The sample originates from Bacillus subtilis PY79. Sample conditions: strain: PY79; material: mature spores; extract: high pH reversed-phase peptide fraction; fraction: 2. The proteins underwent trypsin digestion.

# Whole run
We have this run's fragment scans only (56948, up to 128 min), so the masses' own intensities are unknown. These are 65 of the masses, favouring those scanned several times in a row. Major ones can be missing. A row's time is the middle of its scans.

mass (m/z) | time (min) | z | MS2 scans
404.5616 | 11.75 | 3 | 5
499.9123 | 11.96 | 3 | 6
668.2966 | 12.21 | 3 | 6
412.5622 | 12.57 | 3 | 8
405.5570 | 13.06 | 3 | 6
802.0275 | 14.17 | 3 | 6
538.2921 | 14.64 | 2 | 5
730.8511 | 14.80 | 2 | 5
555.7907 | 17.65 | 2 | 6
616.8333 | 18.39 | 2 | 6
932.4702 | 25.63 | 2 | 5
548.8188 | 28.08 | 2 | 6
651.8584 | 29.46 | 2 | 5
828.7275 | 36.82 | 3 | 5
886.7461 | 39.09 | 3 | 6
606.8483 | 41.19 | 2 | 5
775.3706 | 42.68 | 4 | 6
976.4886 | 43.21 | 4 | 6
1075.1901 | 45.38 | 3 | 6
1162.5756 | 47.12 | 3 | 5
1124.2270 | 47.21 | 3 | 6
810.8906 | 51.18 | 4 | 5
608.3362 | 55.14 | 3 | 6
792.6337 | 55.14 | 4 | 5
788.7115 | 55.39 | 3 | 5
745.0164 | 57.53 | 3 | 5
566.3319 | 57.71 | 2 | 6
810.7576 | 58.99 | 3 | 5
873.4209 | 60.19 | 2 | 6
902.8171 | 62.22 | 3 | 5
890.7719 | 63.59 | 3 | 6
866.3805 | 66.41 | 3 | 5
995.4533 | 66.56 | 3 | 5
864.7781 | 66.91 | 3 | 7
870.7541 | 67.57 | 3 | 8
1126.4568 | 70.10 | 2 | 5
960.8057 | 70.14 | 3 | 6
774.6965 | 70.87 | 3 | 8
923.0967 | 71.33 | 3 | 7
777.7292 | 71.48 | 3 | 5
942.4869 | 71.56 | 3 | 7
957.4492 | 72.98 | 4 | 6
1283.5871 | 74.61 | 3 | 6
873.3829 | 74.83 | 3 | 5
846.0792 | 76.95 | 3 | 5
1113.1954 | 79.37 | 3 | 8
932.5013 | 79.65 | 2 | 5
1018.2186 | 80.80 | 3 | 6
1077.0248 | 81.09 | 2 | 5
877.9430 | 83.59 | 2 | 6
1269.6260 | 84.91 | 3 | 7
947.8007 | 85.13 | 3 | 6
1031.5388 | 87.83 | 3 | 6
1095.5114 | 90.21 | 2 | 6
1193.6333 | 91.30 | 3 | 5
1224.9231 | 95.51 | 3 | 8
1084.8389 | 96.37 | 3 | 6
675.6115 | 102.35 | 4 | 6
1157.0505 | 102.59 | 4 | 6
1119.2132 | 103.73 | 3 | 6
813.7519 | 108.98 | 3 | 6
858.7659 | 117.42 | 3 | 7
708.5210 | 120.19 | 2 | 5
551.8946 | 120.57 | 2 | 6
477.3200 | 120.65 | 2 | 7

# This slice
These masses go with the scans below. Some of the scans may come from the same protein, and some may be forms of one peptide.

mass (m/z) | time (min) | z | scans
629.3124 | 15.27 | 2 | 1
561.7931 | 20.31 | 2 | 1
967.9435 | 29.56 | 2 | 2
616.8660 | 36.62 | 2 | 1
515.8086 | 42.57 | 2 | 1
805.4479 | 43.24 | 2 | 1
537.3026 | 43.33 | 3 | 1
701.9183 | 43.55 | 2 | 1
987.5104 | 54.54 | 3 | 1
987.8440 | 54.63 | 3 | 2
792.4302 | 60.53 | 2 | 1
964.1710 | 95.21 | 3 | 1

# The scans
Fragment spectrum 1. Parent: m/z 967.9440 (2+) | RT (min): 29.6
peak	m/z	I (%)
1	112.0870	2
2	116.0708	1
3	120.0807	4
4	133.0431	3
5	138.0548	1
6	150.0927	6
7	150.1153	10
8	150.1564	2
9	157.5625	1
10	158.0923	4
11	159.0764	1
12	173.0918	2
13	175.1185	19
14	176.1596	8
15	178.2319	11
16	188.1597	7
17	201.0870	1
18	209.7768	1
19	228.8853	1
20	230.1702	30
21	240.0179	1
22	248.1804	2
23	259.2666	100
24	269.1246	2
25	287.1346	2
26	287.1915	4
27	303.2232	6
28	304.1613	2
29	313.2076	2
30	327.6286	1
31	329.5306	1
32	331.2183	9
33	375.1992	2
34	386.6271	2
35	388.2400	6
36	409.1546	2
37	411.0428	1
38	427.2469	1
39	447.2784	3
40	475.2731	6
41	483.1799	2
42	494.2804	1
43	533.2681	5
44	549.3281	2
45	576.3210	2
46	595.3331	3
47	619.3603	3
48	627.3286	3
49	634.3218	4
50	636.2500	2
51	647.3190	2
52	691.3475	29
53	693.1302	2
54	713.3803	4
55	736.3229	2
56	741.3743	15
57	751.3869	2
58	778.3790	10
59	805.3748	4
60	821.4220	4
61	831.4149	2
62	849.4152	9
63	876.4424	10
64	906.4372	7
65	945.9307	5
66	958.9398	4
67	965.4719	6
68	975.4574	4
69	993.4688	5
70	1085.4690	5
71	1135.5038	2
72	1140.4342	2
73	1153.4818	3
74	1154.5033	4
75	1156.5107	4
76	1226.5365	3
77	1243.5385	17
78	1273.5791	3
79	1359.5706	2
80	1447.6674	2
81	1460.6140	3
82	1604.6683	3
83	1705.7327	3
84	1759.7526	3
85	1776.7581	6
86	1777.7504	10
Proposed sequence: (tmt)-TGSTDSAGSC(cam)FTGTAER with an M+1 precursor [almost certain, 99%]
Annotated peaks: 112.09 = immonium R-NH3, 120.08 = immonium F, 133.04 = immonium C(cam), 158.09 = y1-NH3, 175.12 = y1, 230.17 = intact tag, 287.13 = y2-NH3, 303.22 = a1, 304.16 = y2, 331.22 = b1, 375.20 = y3, 388.24 = b2, 409.15 = internal C(cam)FT, 447.28 = a3, 475.27 = b3, 533.27 = y5, 576.32 = b4, 634.32 = y6, 691.35 = b5, 778.38 = b6, 821.42 = a7, 849.42 = b7, 906.44 = b8, 965.47 = a9, 975.46 = b9-H2O, 993.47 = b9, 1085.47 = y10, 1156.51 = y11, 1243.54 = y12, 1759.75 = b16

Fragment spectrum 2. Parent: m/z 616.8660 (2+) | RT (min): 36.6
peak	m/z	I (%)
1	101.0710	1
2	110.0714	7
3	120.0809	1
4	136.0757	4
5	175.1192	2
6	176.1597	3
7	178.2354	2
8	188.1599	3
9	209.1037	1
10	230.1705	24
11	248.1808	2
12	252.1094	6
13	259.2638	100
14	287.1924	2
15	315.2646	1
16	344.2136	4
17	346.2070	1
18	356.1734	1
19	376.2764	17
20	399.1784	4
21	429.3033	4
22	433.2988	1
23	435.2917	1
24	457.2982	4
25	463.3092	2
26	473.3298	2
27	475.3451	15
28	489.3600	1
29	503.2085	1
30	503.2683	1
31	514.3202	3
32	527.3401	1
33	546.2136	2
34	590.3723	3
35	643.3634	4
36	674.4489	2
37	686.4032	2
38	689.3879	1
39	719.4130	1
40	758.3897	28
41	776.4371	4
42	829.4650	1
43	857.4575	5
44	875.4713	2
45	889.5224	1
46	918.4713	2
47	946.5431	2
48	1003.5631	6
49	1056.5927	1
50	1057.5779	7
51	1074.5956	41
Proposed sequence: (tmt)-GGLGEDVK(tmt) [almost certain, 99%]
Annotated peaks: 230.17 = intact tag, 287.19 = b1, 344.21 = b2, 376.28 = y1, 429.30 = a3, 457.30 = b3, 475.35 = y2, 514.32 = b4, 590.37 = y3, 643.36 = b5, 719.41 = y4, 758.39 = b6, 776.44 = y5, 829.47 = a7, 857.46 = b7, 889.52 = y6, 946.54 = y7

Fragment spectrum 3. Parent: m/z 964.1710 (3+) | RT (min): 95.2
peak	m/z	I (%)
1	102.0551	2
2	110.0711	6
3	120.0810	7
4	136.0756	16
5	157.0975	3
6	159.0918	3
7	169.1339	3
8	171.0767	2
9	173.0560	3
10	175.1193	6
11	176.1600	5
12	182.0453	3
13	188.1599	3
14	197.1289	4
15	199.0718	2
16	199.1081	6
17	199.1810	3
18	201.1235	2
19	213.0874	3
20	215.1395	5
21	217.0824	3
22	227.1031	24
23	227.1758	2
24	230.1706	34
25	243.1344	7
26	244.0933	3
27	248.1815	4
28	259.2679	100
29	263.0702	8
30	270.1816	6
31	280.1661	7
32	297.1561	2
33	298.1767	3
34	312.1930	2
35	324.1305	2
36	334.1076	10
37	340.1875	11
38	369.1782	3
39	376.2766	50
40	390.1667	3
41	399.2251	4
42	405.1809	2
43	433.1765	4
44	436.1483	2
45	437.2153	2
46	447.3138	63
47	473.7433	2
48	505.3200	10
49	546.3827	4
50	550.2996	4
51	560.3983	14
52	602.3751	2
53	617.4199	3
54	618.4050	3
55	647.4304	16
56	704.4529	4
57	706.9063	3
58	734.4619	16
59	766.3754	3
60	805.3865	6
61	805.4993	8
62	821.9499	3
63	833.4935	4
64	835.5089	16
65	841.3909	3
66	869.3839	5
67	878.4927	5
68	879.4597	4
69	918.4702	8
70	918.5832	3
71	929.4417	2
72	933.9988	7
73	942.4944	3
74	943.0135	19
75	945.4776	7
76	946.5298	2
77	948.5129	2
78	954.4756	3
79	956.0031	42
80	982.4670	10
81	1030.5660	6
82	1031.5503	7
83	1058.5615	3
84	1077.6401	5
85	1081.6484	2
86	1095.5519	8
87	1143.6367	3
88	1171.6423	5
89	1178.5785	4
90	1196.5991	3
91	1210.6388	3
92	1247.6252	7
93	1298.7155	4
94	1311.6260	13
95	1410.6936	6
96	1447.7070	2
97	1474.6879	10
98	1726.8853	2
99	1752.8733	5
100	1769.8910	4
Proposed sequence: DM(ox)AVLADHLITDYPEILETSSIAK(tmt) [almost certain, 99%]
Annotated peaks: 102.06 = immonium E, 110.07 = immonium H, 136.08 = immonium Y, 199.07 = b2-CH4SO, 230.17 = intact tag, 263.07 = b2, 324.13 = internal ADH, 334.11 = b3, 340.19 = internal PEI, 369.18 = b4-CH4SO, 376.28 = y1, 390.17 = internal YPE, 399.23 = internal VLAD, 405.18 = a4, 433.18 = b4, 437.22 = internal LADH, 447.31 = y2, 560.40 = y3, 647.43 = y4, 734.46 = y5, 805.39 = b8-CH4SO, 835.51 = y6, 841.39 = a8, 869.38 = b8, 918.47 = b9-CH4SO, 954.48 = a9, 982.47 = b9, 1031.55 = b10-CH4SO, 1077.64 = y8, 1095.55 = b10, 1196.60 = b11, 1247.63 = b12-CH4SO, 1311.63 = b12, 1410.69 = b13-CH4SO, 1474.69 = b13

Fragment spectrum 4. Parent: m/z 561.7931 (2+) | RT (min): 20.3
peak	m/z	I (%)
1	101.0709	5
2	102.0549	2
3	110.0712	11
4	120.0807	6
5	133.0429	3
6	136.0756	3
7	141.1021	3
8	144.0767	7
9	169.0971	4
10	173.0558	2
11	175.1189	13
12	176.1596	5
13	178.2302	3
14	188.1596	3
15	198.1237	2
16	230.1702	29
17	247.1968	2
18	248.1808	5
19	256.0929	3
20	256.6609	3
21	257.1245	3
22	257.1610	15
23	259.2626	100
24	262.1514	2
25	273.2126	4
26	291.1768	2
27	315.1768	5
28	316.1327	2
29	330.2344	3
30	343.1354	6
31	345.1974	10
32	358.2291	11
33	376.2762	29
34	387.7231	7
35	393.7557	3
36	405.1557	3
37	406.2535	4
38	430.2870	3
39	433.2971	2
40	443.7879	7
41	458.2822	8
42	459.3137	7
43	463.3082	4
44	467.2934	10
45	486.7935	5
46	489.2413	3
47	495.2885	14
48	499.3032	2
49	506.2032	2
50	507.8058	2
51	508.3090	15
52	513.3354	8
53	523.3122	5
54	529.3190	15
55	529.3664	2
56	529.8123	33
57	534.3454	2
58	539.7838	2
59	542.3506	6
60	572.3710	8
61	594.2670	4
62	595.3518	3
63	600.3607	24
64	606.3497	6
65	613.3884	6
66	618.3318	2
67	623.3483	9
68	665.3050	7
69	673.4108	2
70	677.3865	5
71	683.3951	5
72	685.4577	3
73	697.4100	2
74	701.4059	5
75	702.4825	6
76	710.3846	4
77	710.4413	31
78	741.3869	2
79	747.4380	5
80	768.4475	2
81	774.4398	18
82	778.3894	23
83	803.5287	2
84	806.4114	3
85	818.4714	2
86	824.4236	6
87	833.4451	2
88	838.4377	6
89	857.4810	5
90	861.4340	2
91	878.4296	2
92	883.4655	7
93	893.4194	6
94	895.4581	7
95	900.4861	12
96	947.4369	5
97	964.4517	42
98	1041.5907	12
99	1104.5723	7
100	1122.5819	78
Proposed sequence: (tmt)-DLAATC(cam)SR [highly likely, 90%]
Annotated peaks: 133.04 = immonium C(cam), 175.12 = y1, 230.17 = intact tag, 262.15 = y2, 345.20 = b1, 405.16 = y3-NH3, 430.29 = a2, 458.28 = b2, 506.20 = y4-NH3, 529.32 = b3, 594.27 = y5, 600.36 = b4, 665.31 = y6, 673.41 = a5, 683.40 = b5-H2O, 701.41 = b5, 778.39 = y7, 833.45 = a6, 861.43 = b6, 1122.58 = precursor
Probably co-isolated: (tmt)-QHQSNAQGSEEAFSHK(tmt) (4+, m/z 561.54): 376.28 = y1, 495.29 = b2, 513.34 = y2, 623.35 = b3, 710.38 = b4, 747.44 = y4, 818.47 = y5, 824.42 = b5, 895.46 = b6

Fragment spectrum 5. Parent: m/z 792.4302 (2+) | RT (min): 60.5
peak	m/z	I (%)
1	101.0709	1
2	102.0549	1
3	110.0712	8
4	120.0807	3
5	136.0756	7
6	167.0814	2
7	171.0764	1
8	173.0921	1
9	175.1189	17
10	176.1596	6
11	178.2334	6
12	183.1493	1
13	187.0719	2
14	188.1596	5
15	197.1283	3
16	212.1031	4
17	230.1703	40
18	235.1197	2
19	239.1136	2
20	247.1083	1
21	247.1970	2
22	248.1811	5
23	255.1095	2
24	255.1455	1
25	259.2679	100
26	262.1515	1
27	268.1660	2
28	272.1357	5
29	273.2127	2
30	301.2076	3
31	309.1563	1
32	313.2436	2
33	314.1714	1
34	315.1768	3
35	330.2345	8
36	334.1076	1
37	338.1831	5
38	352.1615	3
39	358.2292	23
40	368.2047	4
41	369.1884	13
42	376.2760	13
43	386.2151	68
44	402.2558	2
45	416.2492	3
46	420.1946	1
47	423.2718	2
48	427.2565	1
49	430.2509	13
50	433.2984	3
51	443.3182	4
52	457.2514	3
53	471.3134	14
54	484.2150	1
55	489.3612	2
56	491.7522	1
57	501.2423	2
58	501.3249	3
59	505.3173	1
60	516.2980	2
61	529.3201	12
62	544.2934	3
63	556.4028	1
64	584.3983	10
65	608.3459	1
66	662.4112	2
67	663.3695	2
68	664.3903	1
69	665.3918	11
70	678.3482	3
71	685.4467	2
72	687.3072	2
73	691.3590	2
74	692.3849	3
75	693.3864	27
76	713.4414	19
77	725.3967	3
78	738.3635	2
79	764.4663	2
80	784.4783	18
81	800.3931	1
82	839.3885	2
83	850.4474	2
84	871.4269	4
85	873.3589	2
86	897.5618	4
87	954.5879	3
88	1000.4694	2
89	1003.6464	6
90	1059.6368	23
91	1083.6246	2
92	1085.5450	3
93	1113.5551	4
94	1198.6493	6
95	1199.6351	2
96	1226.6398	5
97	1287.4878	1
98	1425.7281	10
Proposed sequence: (tmt)-QILEAIGEDPNR [almost certain, 99%]
Annotated peaks: 101.07 = immonium Q, 102.05 = immonium E, 175.12 = y1, 230.17 = intact tag, 272.14 = y2-NH3, 314.17 = internal LEA, 330.23 = a1, 358.23 = b1, 368.20 = y3-H2O, 369.19 = y3-NH3, 386.22 = y3, 427.26 = internal ILEA, 443.32 = a2, 471.31 = b2, 484.22 = y4-NH3, 501.24 = y4, 556.40 = a3, 584.40 = b3, 685.45 = a4, 687.31 = y6, 713.44 = b4, 784.48 = b5, 800.39 = y7, 871.43 = y8, 897.56 = b6, 954.59 = b7, 1000.47 = y9, 1083.62 = b8, 1113.56 = y10, 1198.65 = b9, 1226.64 = y11

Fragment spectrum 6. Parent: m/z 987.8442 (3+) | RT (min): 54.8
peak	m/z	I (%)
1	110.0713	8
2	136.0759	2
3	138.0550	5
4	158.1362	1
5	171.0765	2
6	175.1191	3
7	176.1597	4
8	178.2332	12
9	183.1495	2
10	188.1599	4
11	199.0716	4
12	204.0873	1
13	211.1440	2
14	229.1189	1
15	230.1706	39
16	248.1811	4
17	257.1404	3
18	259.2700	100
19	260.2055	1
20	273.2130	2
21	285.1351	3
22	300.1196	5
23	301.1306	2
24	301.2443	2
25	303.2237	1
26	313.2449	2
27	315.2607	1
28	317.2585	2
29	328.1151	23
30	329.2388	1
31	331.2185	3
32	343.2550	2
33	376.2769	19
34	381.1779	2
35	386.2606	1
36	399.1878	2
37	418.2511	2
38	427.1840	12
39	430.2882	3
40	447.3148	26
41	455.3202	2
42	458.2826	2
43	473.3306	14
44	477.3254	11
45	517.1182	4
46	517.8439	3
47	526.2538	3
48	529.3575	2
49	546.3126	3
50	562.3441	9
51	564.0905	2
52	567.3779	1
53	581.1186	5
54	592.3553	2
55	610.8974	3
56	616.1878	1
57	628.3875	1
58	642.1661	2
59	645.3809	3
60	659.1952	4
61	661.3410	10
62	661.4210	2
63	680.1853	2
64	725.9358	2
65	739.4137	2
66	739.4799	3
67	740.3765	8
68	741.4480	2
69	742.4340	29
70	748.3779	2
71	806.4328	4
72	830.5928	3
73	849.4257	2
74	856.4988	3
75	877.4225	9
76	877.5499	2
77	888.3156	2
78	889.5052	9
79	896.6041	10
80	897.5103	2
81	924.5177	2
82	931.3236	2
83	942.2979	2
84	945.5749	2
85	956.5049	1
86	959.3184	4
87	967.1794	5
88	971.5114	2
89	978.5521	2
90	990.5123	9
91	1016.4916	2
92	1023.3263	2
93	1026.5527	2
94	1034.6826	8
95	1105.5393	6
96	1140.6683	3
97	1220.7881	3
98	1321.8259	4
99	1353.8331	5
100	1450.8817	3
Proposed sequence: (tmt)-TSQN(deam)SELNNM(ox)QDLVEDYK(tmt)K(tmt) with an M+1 precursor [more likely than not, 65%]; (tmt)-TSQN(deam)SELN(deam)NM(ox)QDLVEDYK(tmt)K(tmt) [less likely, 15%]
The 1 Da shift has two readings: isotope or deamidation.
Annotated peaks under the best match: 136.08 = immonium Y, 230.17 = intact tag, 303.22 = a1, 331.22 = b1, 376.28 = y1, 418.25 = b2, 546.31 = b3, 661.34 = b4, 748.38 = b5, 849.43 = a6, 877.42 = b6, 896.60 = y3, 990.51 = b7, 1140.67 = y5

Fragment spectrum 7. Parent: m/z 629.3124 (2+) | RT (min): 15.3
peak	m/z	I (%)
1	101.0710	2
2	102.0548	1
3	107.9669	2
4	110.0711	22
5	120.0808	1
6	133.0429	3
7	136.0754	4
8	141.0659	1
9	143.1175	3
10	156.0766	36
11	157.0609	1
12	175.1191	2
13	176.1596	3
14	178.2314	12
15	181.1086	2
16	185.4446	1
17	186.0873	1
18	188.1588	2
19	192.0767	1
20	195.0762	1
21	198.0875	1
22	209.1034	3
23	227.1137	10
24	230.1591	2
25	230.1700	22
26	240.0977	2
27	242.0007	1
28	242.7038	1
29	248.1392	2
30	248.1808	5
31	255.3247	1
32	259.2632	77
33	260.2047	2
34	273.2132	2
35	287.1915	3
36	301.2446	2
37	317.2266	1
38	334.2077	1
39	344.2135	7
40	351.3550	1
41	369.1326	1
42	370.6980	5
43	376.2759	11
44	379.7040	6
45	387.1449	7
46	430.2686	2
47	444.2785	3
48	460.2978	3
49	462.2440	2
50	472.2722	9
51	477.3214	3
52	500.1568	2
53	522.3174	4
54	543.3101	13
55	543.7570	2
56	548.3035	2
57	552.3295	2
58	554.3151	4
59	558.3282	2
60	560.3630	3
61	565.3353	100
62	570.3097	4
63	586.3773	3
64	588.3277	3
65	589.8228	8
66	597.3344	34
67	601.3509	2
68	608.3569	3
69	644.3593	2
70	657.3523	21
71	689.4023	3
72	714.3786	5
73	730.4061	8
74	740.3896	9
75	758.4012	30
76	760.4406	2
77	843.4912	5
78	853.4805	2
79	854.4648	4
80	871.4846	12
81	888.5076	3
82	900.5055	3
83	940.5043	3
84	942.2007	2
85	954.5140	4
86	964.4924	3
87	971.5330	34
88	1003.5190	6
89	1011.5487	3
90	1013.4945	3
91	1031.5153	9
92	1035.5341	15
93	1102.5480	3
Proposed sequence: (tmt)-NQANTIC(cam)AH [almost certain, 99%]
Annotated peaks: 101.07 = immonium Q, 110.07 = immonium H, 133.04 = immonium C(cam), 156.08 = y1, 209.10 = y2-H2O, 227.11 = y2, 230.17 = intact tag, 344.21 = b1, 369.13 = y3-H2O, 387.14 = y3, 444.28 = a2, 472.27 = b2, 543.31 = b3, 657.35 = b4, 730.41 = a5, 740.39 = b5-H2O, 758.40 = b5, 843.49 = a6, 853.48 = b6-H2O, 854.46 = b6-NH3, 871.48 = b6, 1003.52 = a7, 1031.52 = b7, 1102.55 = b8

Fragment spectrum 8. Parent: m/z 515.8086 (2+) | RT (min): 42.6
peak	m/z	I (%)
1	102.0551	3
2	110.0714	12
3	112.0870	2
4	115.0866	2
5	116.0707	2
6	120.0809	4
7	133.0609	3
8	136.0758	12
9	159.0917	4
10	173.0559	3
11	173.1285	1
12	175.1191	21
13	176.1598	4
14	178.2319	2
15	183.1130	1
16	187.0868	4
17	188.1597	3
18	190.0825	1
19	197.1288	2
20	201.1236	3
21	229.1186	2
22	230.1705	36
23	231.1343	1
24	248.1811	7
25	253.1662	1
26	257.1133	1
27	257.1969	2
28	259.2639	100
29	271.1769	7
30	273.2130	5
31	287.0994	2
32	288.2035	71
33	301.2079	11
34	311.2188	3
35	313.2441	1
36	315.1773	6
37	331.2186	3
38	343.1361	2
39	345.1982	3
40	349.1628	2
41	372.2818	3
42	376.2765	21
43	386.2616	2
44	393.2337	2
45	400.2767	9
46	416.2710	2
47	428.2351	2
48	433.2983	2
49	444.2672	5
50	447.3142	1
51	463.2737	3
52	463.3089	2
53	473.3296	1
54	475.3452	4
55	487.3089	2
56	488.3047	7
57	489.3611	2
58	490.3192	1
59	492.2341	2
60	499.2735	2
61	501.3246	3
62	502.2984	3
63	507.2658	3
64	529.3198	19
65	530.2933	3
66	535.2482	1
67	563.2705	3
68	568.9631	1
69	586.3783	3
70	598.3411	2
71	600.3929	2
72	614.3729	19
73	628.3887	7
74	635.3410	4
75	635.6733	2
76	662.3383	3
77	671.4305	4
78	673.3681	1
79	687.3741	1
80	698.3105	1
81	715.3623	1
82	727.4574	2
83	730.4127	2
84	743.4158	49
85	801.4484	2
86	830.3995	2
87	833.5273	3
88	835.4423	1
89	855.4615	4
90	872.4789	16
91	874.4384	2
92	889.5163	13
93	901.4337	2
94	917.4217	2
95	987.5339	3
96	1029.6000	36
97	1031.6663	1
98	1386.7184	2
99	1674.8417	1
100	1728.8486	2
Proposed sequence: (tmt)-AVEVDLR [more likely than not, 65%]
Annotated peaks: 102.06 = immonium E, 112.09 = immonium R-NH3, 175.12 = y1, 230.17 = intact tag, 271.18 = y2-NH3, 273.21 = a1, 288.20 = y2, 301.21 = b1, 372.28 = a2, 400.28 = b2, 501.32 = a3, 502.30 = y4, 529.32 = b3, 600.39 = a4, 628.39 = b4, 730.41 = y6, 743.42 = b5

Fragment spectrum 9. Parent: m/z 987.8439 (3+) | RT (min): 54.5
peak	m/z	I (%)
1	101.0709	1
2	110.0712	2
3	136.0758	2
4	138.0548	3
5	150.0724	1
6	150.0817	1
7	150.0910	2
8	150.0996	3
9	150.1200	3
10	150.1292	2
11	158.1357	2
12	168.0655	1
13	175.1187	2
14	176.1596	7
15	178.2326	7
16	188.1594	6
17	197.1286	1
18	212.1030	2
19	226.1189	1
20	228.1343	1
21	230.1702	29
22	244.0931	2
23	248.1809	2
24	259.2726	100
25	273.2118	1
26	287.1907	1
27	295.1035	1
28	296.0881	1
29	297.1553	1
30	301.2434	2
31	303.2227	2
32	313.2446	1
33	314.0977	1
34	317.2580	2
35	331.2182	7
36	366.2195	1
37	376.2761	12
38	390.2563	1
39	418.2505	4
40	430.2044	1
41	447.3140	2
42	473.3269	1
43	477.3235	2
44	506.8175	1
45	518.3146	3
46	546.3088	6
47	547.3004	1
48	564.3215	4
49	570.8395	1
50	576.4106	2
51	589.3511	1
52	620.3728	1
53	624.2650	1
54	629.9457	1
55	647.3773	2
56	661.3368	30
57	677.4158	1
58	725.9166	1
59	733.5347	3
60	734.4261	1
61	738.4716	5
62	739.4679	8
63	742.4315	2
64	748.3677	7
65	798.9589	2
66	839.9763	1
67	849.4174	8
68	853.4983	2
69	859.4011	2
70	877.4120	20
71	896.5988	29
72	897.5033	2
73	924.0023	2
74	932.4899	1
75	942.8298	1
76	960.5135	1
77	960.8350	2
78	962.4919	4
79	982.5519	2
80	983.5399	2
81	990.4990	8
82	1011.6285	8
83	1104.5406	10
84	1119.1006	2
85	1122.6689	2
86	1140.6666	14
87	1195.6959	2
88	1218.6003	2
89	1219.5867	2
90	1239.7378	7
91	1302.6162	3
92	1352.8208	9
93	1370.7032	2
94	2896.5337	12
Proposed sequence: (tmt)-TSQN(deam)SELNNM(ox)QDLVEDYK(tmt)K(tmt) with an M+1 precursor [highly likely, 85%]
Annotated peaks: 101.07 = immonium Q, 136.08 = immonium Y, 228.13 = internal LN, 230.17 = intact tag, 244.09 = internal QN(deam), 303.22 = a1, 331.22 = b1, 376.28 = y1, 390.26 = a2, 418.25 = b2, 518.31 = a3, 546.31 = b3, 570.84 = y5++, 620.37 = y6++, 661.34 = b4, 725.92 = y8-NH3++, 733.53 = y2, 734.43 = y8++, 748.37 = b5, 849.42 = a6, 859.40 = b6-H2O, 877.41 = b6, 896.60 = y3, 990.50 = b7, 1011.63 = y4, 1104.54 = b8, 1140.67 = y5, 1239.74 = y6, 1352.82 = y7

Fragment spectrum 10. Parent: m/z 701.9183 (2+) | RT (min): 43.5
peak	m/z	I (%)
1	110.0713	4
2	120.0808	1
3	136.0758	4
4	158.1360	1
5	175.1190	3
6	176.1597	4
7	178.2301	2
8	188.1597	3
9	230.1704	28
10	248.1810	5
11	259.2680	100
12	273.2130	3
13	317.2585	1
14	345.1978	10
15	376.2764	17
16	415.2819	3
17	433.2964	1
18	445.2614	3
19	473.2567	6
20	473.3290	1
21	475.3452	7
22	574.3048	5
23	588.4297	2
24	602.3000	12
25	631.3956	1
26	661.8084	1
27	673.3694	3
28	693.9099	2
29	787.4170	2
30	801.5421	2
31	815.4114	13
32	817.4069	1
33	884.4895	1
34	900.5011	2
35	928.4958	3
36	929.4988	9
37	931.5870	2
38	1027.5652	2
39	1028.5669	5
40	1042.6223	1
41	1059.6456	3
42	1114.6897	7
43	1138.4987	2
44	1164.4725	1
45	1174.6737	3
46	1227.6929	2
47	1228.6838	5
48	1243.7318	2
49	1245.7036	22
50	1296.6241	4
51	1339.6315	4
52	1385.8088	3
Proposed sequence: (tmt)-DQEVNIVK(tmt) [almost certain, 99%]
Annotated peaks: 230.17 = intact tag, 345.20 = b1, 376.28 = y1, 445.26 = a2, 473.26 = b2, 475.35 = y2, 574.30 = a3, 588.43 = y3, 602.30 = b3, 787.42 = a5, 801.54 = y5, 815.41 = b5, 900.50 = a6, 928.50 = b6, 1027.57 = b7

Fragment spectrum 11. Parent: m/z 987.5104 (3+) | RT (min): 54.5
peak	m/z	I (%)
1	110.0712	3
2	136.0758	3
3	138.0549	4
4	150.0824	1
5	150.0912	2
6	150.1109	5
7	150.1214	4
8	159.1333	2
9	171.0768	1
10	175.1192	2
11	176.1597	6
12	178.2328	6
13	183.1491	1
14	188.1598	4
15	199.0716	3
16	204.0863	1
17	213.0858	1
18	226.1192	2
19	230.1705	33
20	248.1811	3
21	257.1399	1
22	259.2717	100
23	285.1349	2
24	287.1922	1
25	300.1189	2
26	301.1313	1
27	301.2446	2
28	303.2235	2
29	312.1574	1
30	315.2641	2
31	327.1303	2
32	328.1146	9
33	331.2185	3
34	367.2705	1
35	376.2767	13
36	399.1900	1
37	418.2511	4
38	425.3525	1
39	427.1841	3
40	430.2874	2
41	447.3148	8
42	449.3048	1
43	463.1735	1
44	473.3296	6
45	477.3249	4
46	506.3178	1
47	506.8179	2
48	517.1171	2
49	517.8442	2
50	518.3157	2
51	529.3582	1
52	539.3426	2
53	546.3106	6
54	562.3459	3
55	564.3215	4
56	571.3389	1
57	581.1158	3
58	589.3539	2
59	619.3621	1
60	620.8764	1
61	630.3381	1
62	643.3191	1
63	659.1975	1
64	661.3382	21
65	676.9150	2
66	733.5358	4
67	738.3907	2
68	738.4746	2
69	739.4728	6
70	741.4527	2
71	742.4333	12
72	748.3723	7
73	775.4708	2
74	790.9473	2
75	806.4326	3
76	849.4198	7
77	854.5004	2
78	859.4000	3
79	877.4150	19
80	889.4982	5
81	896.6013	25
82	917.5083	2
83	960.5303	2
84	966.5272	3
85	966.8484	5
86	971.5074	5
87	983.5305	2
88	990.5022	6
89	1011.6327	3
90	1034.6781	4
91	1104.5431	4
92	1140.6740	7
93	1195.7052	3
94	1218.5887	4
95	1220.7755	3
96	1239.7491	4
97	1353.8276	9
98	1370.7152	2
Proposed sequence: (tmt)-TSQN(deam)SELNNM(ox)QDLVEDYK(tmt)K(tmt) [almost certain, 99%]
Annotated peaks: 136.08 = immonium Y, 230.17 = intact tag, 303.22 = a1, 331.22 = b1, 367.27 = y2++, 376.28 = y1, 418.25 = b2, 506.32 = y4++, 518.32 = a3, 546.31 = b3, 661.34 = b4, 676.92 = y7++, 733.54 = y2, 748.37 = b5, 849.42 = a6, 859.40 = b6-H2O, 877.42 = b6, 896.60 = y3, 990.50 = b7, 1011.63 = y4, 1104.54 = b8, 1140.67 = y5, 1218.59 = b9, 1239.75 = y6

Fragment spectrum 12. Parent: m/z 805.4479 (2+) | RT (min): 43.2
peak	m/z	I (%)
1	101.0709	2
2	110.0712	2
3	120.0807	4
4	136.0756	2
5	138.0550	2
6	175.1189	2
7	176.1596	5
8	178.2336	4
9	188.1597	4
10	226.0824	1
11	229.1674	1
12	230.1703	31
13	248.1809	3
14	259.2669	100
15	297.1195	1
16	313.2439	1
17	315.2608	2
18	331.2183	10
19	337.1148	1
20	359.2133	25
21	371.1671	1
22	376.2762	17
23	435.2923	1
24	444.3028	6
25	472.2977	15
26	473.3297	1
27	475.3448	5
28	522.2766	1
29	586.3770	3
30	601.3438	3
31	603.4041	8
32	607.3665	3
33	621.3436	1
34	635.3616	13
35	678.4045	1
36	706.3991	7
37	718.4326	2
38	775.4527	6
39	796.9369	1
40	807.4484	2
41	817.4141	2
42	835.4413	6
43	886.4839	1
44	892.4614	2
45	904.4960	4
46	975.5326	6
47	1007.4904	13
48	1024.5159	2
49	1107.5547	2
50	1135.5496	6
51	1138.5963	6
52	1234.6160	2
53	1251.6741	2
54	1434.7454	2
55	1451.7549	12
Proposed sequence: (tmt)-EIYAEGDQVK(tmt) [almost certain, 99%]
Annotated peaks: 101.07 = immonium Q, 136.08 = immonium Y, 230.17 = intact tag, 331.22 = a1, 359.21 = b1, 376.28 = y1, 444.30 = a2, 472.30 = b2, 475.34 = y2, 586.38 = y3-NH3, 603.40 = y3, 607.37 = a3, 635.36 = b3, 678.40 = a4, 706.40 = b4, 718.43 = y4, 775.45 = y5, 796.94 = precursor-NH3++, 807.45 = a5, 835.44 = b5, 886.48 = y6-H2O, 892.46 = b6, 904.50 = y6, 975.53 = y7, 1007.49 = b7, 1107.55 = a8, 1135.55 = b8, 1138.60 = y8, 1234.62 = b9, 1251.67 = y9

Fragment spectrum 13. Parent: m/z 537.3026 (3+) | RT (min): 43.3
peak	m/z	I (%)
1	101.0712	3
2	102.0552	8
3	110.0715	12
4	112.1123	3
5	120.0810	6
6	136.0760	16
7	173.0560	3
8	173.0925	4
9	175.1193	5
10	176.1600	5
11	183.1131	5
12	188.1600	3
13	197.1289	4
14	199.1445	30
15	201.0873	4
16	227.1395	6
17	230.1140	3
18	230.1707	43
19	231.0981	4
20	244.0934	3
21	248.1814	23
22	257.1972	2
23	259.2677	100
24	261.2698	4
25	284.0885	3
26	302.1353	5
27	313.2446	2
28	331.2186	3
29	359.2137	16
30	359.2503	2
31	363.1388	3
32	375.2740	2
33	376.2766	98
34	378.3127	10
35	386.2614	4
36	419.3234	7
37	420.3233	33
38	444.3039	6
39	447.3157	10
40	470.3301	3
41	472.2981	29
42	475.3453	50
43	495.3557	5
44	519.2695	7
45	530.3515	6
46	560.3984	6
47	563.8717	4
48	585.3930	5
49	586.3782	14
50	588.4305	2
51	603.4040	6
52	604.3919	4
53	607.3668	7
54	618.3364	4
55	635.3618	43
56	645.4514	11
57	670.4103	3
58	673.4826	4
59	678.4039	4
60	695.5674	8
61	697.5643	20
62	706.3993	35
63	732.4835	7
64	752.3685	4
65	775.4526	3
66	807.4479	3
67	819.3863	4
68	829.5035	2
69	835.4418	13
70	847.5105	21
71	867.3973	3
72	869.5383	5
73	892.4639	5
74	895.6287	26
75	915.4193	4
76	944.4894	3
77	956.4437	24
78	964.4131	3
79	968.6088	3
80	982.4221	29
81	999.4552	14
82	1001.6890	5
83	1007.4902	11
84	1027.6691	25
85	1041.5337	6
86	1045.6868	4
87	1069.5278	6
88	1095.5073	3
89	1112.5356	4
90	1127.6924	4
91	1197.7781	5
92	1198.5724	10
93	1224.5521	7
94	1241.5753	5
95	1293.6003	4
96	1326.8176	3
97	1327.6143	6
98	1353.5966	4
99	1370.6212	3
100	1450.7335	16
Same neutral mass as scan 12, in a different charge state and at about the same time. Recurring here: scan 12's b4, b5, b6, b7, y1, y2, y3 and y5.
Proposed sequence: (tmt)-EIYAEGDQVK(tmt) [highly likely, 90%]
Annotated peaks: 101.07 = immonium Q, 102.06 = immonium E, 136.08 = immonium Y, 230.17 = intact tag, 331.22 = a1, 359.21 = b1, 359.25 = y1-NH3, 376.28 = y1, 444.30 = a2, 472.30 = b2, 475.35 = y2, 585.39 = y3-H2O, 586.38 = y3-NH3, 603.40 = y3, 607.37 = a3, 635.36 = b3, 678.40 = a4, 706.40 = b4, 775.45 = y5, 807.45 = a5, 835.44 = b5, 892.46 = b6, 1007.49 = b7

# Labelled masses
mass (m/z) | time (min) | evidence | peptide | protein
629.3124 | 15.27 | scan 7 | (tmt)-NQANTIC(cam)AH | cggR
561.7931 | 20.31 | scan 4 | (tmt)-DLAATC(cam)SR | csbB
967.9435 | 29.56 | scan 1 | (tmt)-TGSTDSAGSC(cam)FTGTAER with an M+1 precursor | dacA
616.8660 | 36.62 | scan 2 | (tmt)-GGLGEDVK(tmt) | cggR
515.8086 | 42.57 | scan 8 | (tmt)-AVEVDLR (uncertain) | csbB, if the peptide is right
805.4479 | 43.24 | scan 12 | (tmt)-EIYAEGDQVK(tmt) | dacA
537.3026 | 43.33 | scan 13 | (tmt)-EIYAEGDQVK(tmt) | dacA
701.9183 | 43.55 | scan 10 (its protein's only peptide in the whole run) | (tmt)-DQEVNIVK(tmt) | padC (rests on one peptide)
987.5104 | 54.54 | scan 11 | (tmt)-TSQN(deam)SELNNM(ox)QDLVEDYK(tmt)K(tmt) | KRT2 of Homo sapiens (or a close relative), a contaminant
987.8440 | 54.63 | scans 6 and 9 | (tmt)-TSQN(deam)SELNNM(ox)QDLVEDYK(tmt)K(tmt) with an M+1 precursor | KRT2 of Homo sapiens (or a close relative), a contaminant
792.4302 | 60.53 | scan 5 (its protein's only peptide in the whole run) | (tmt)-QILEAIGEDPNR | folE (rests on one peptide)
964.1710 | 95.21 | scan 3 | DM(ox)AVLADHLITDYPEILETSSIAK(tmt) | dacA

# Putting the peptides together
- Scans 1, 3, 12 and 13: 3 peptides of D-alanyl-D-alanine carboxypeptidase DacA (dacA, P08750). These scans cover residues 199-222, 259-275 and 314-323 of its 443 residues.
- Scans 2 and 7: 2 peptides of Central glycolytic genes regulator (cggR, O32253). These scans cover residues 176-192 of its 340 residues.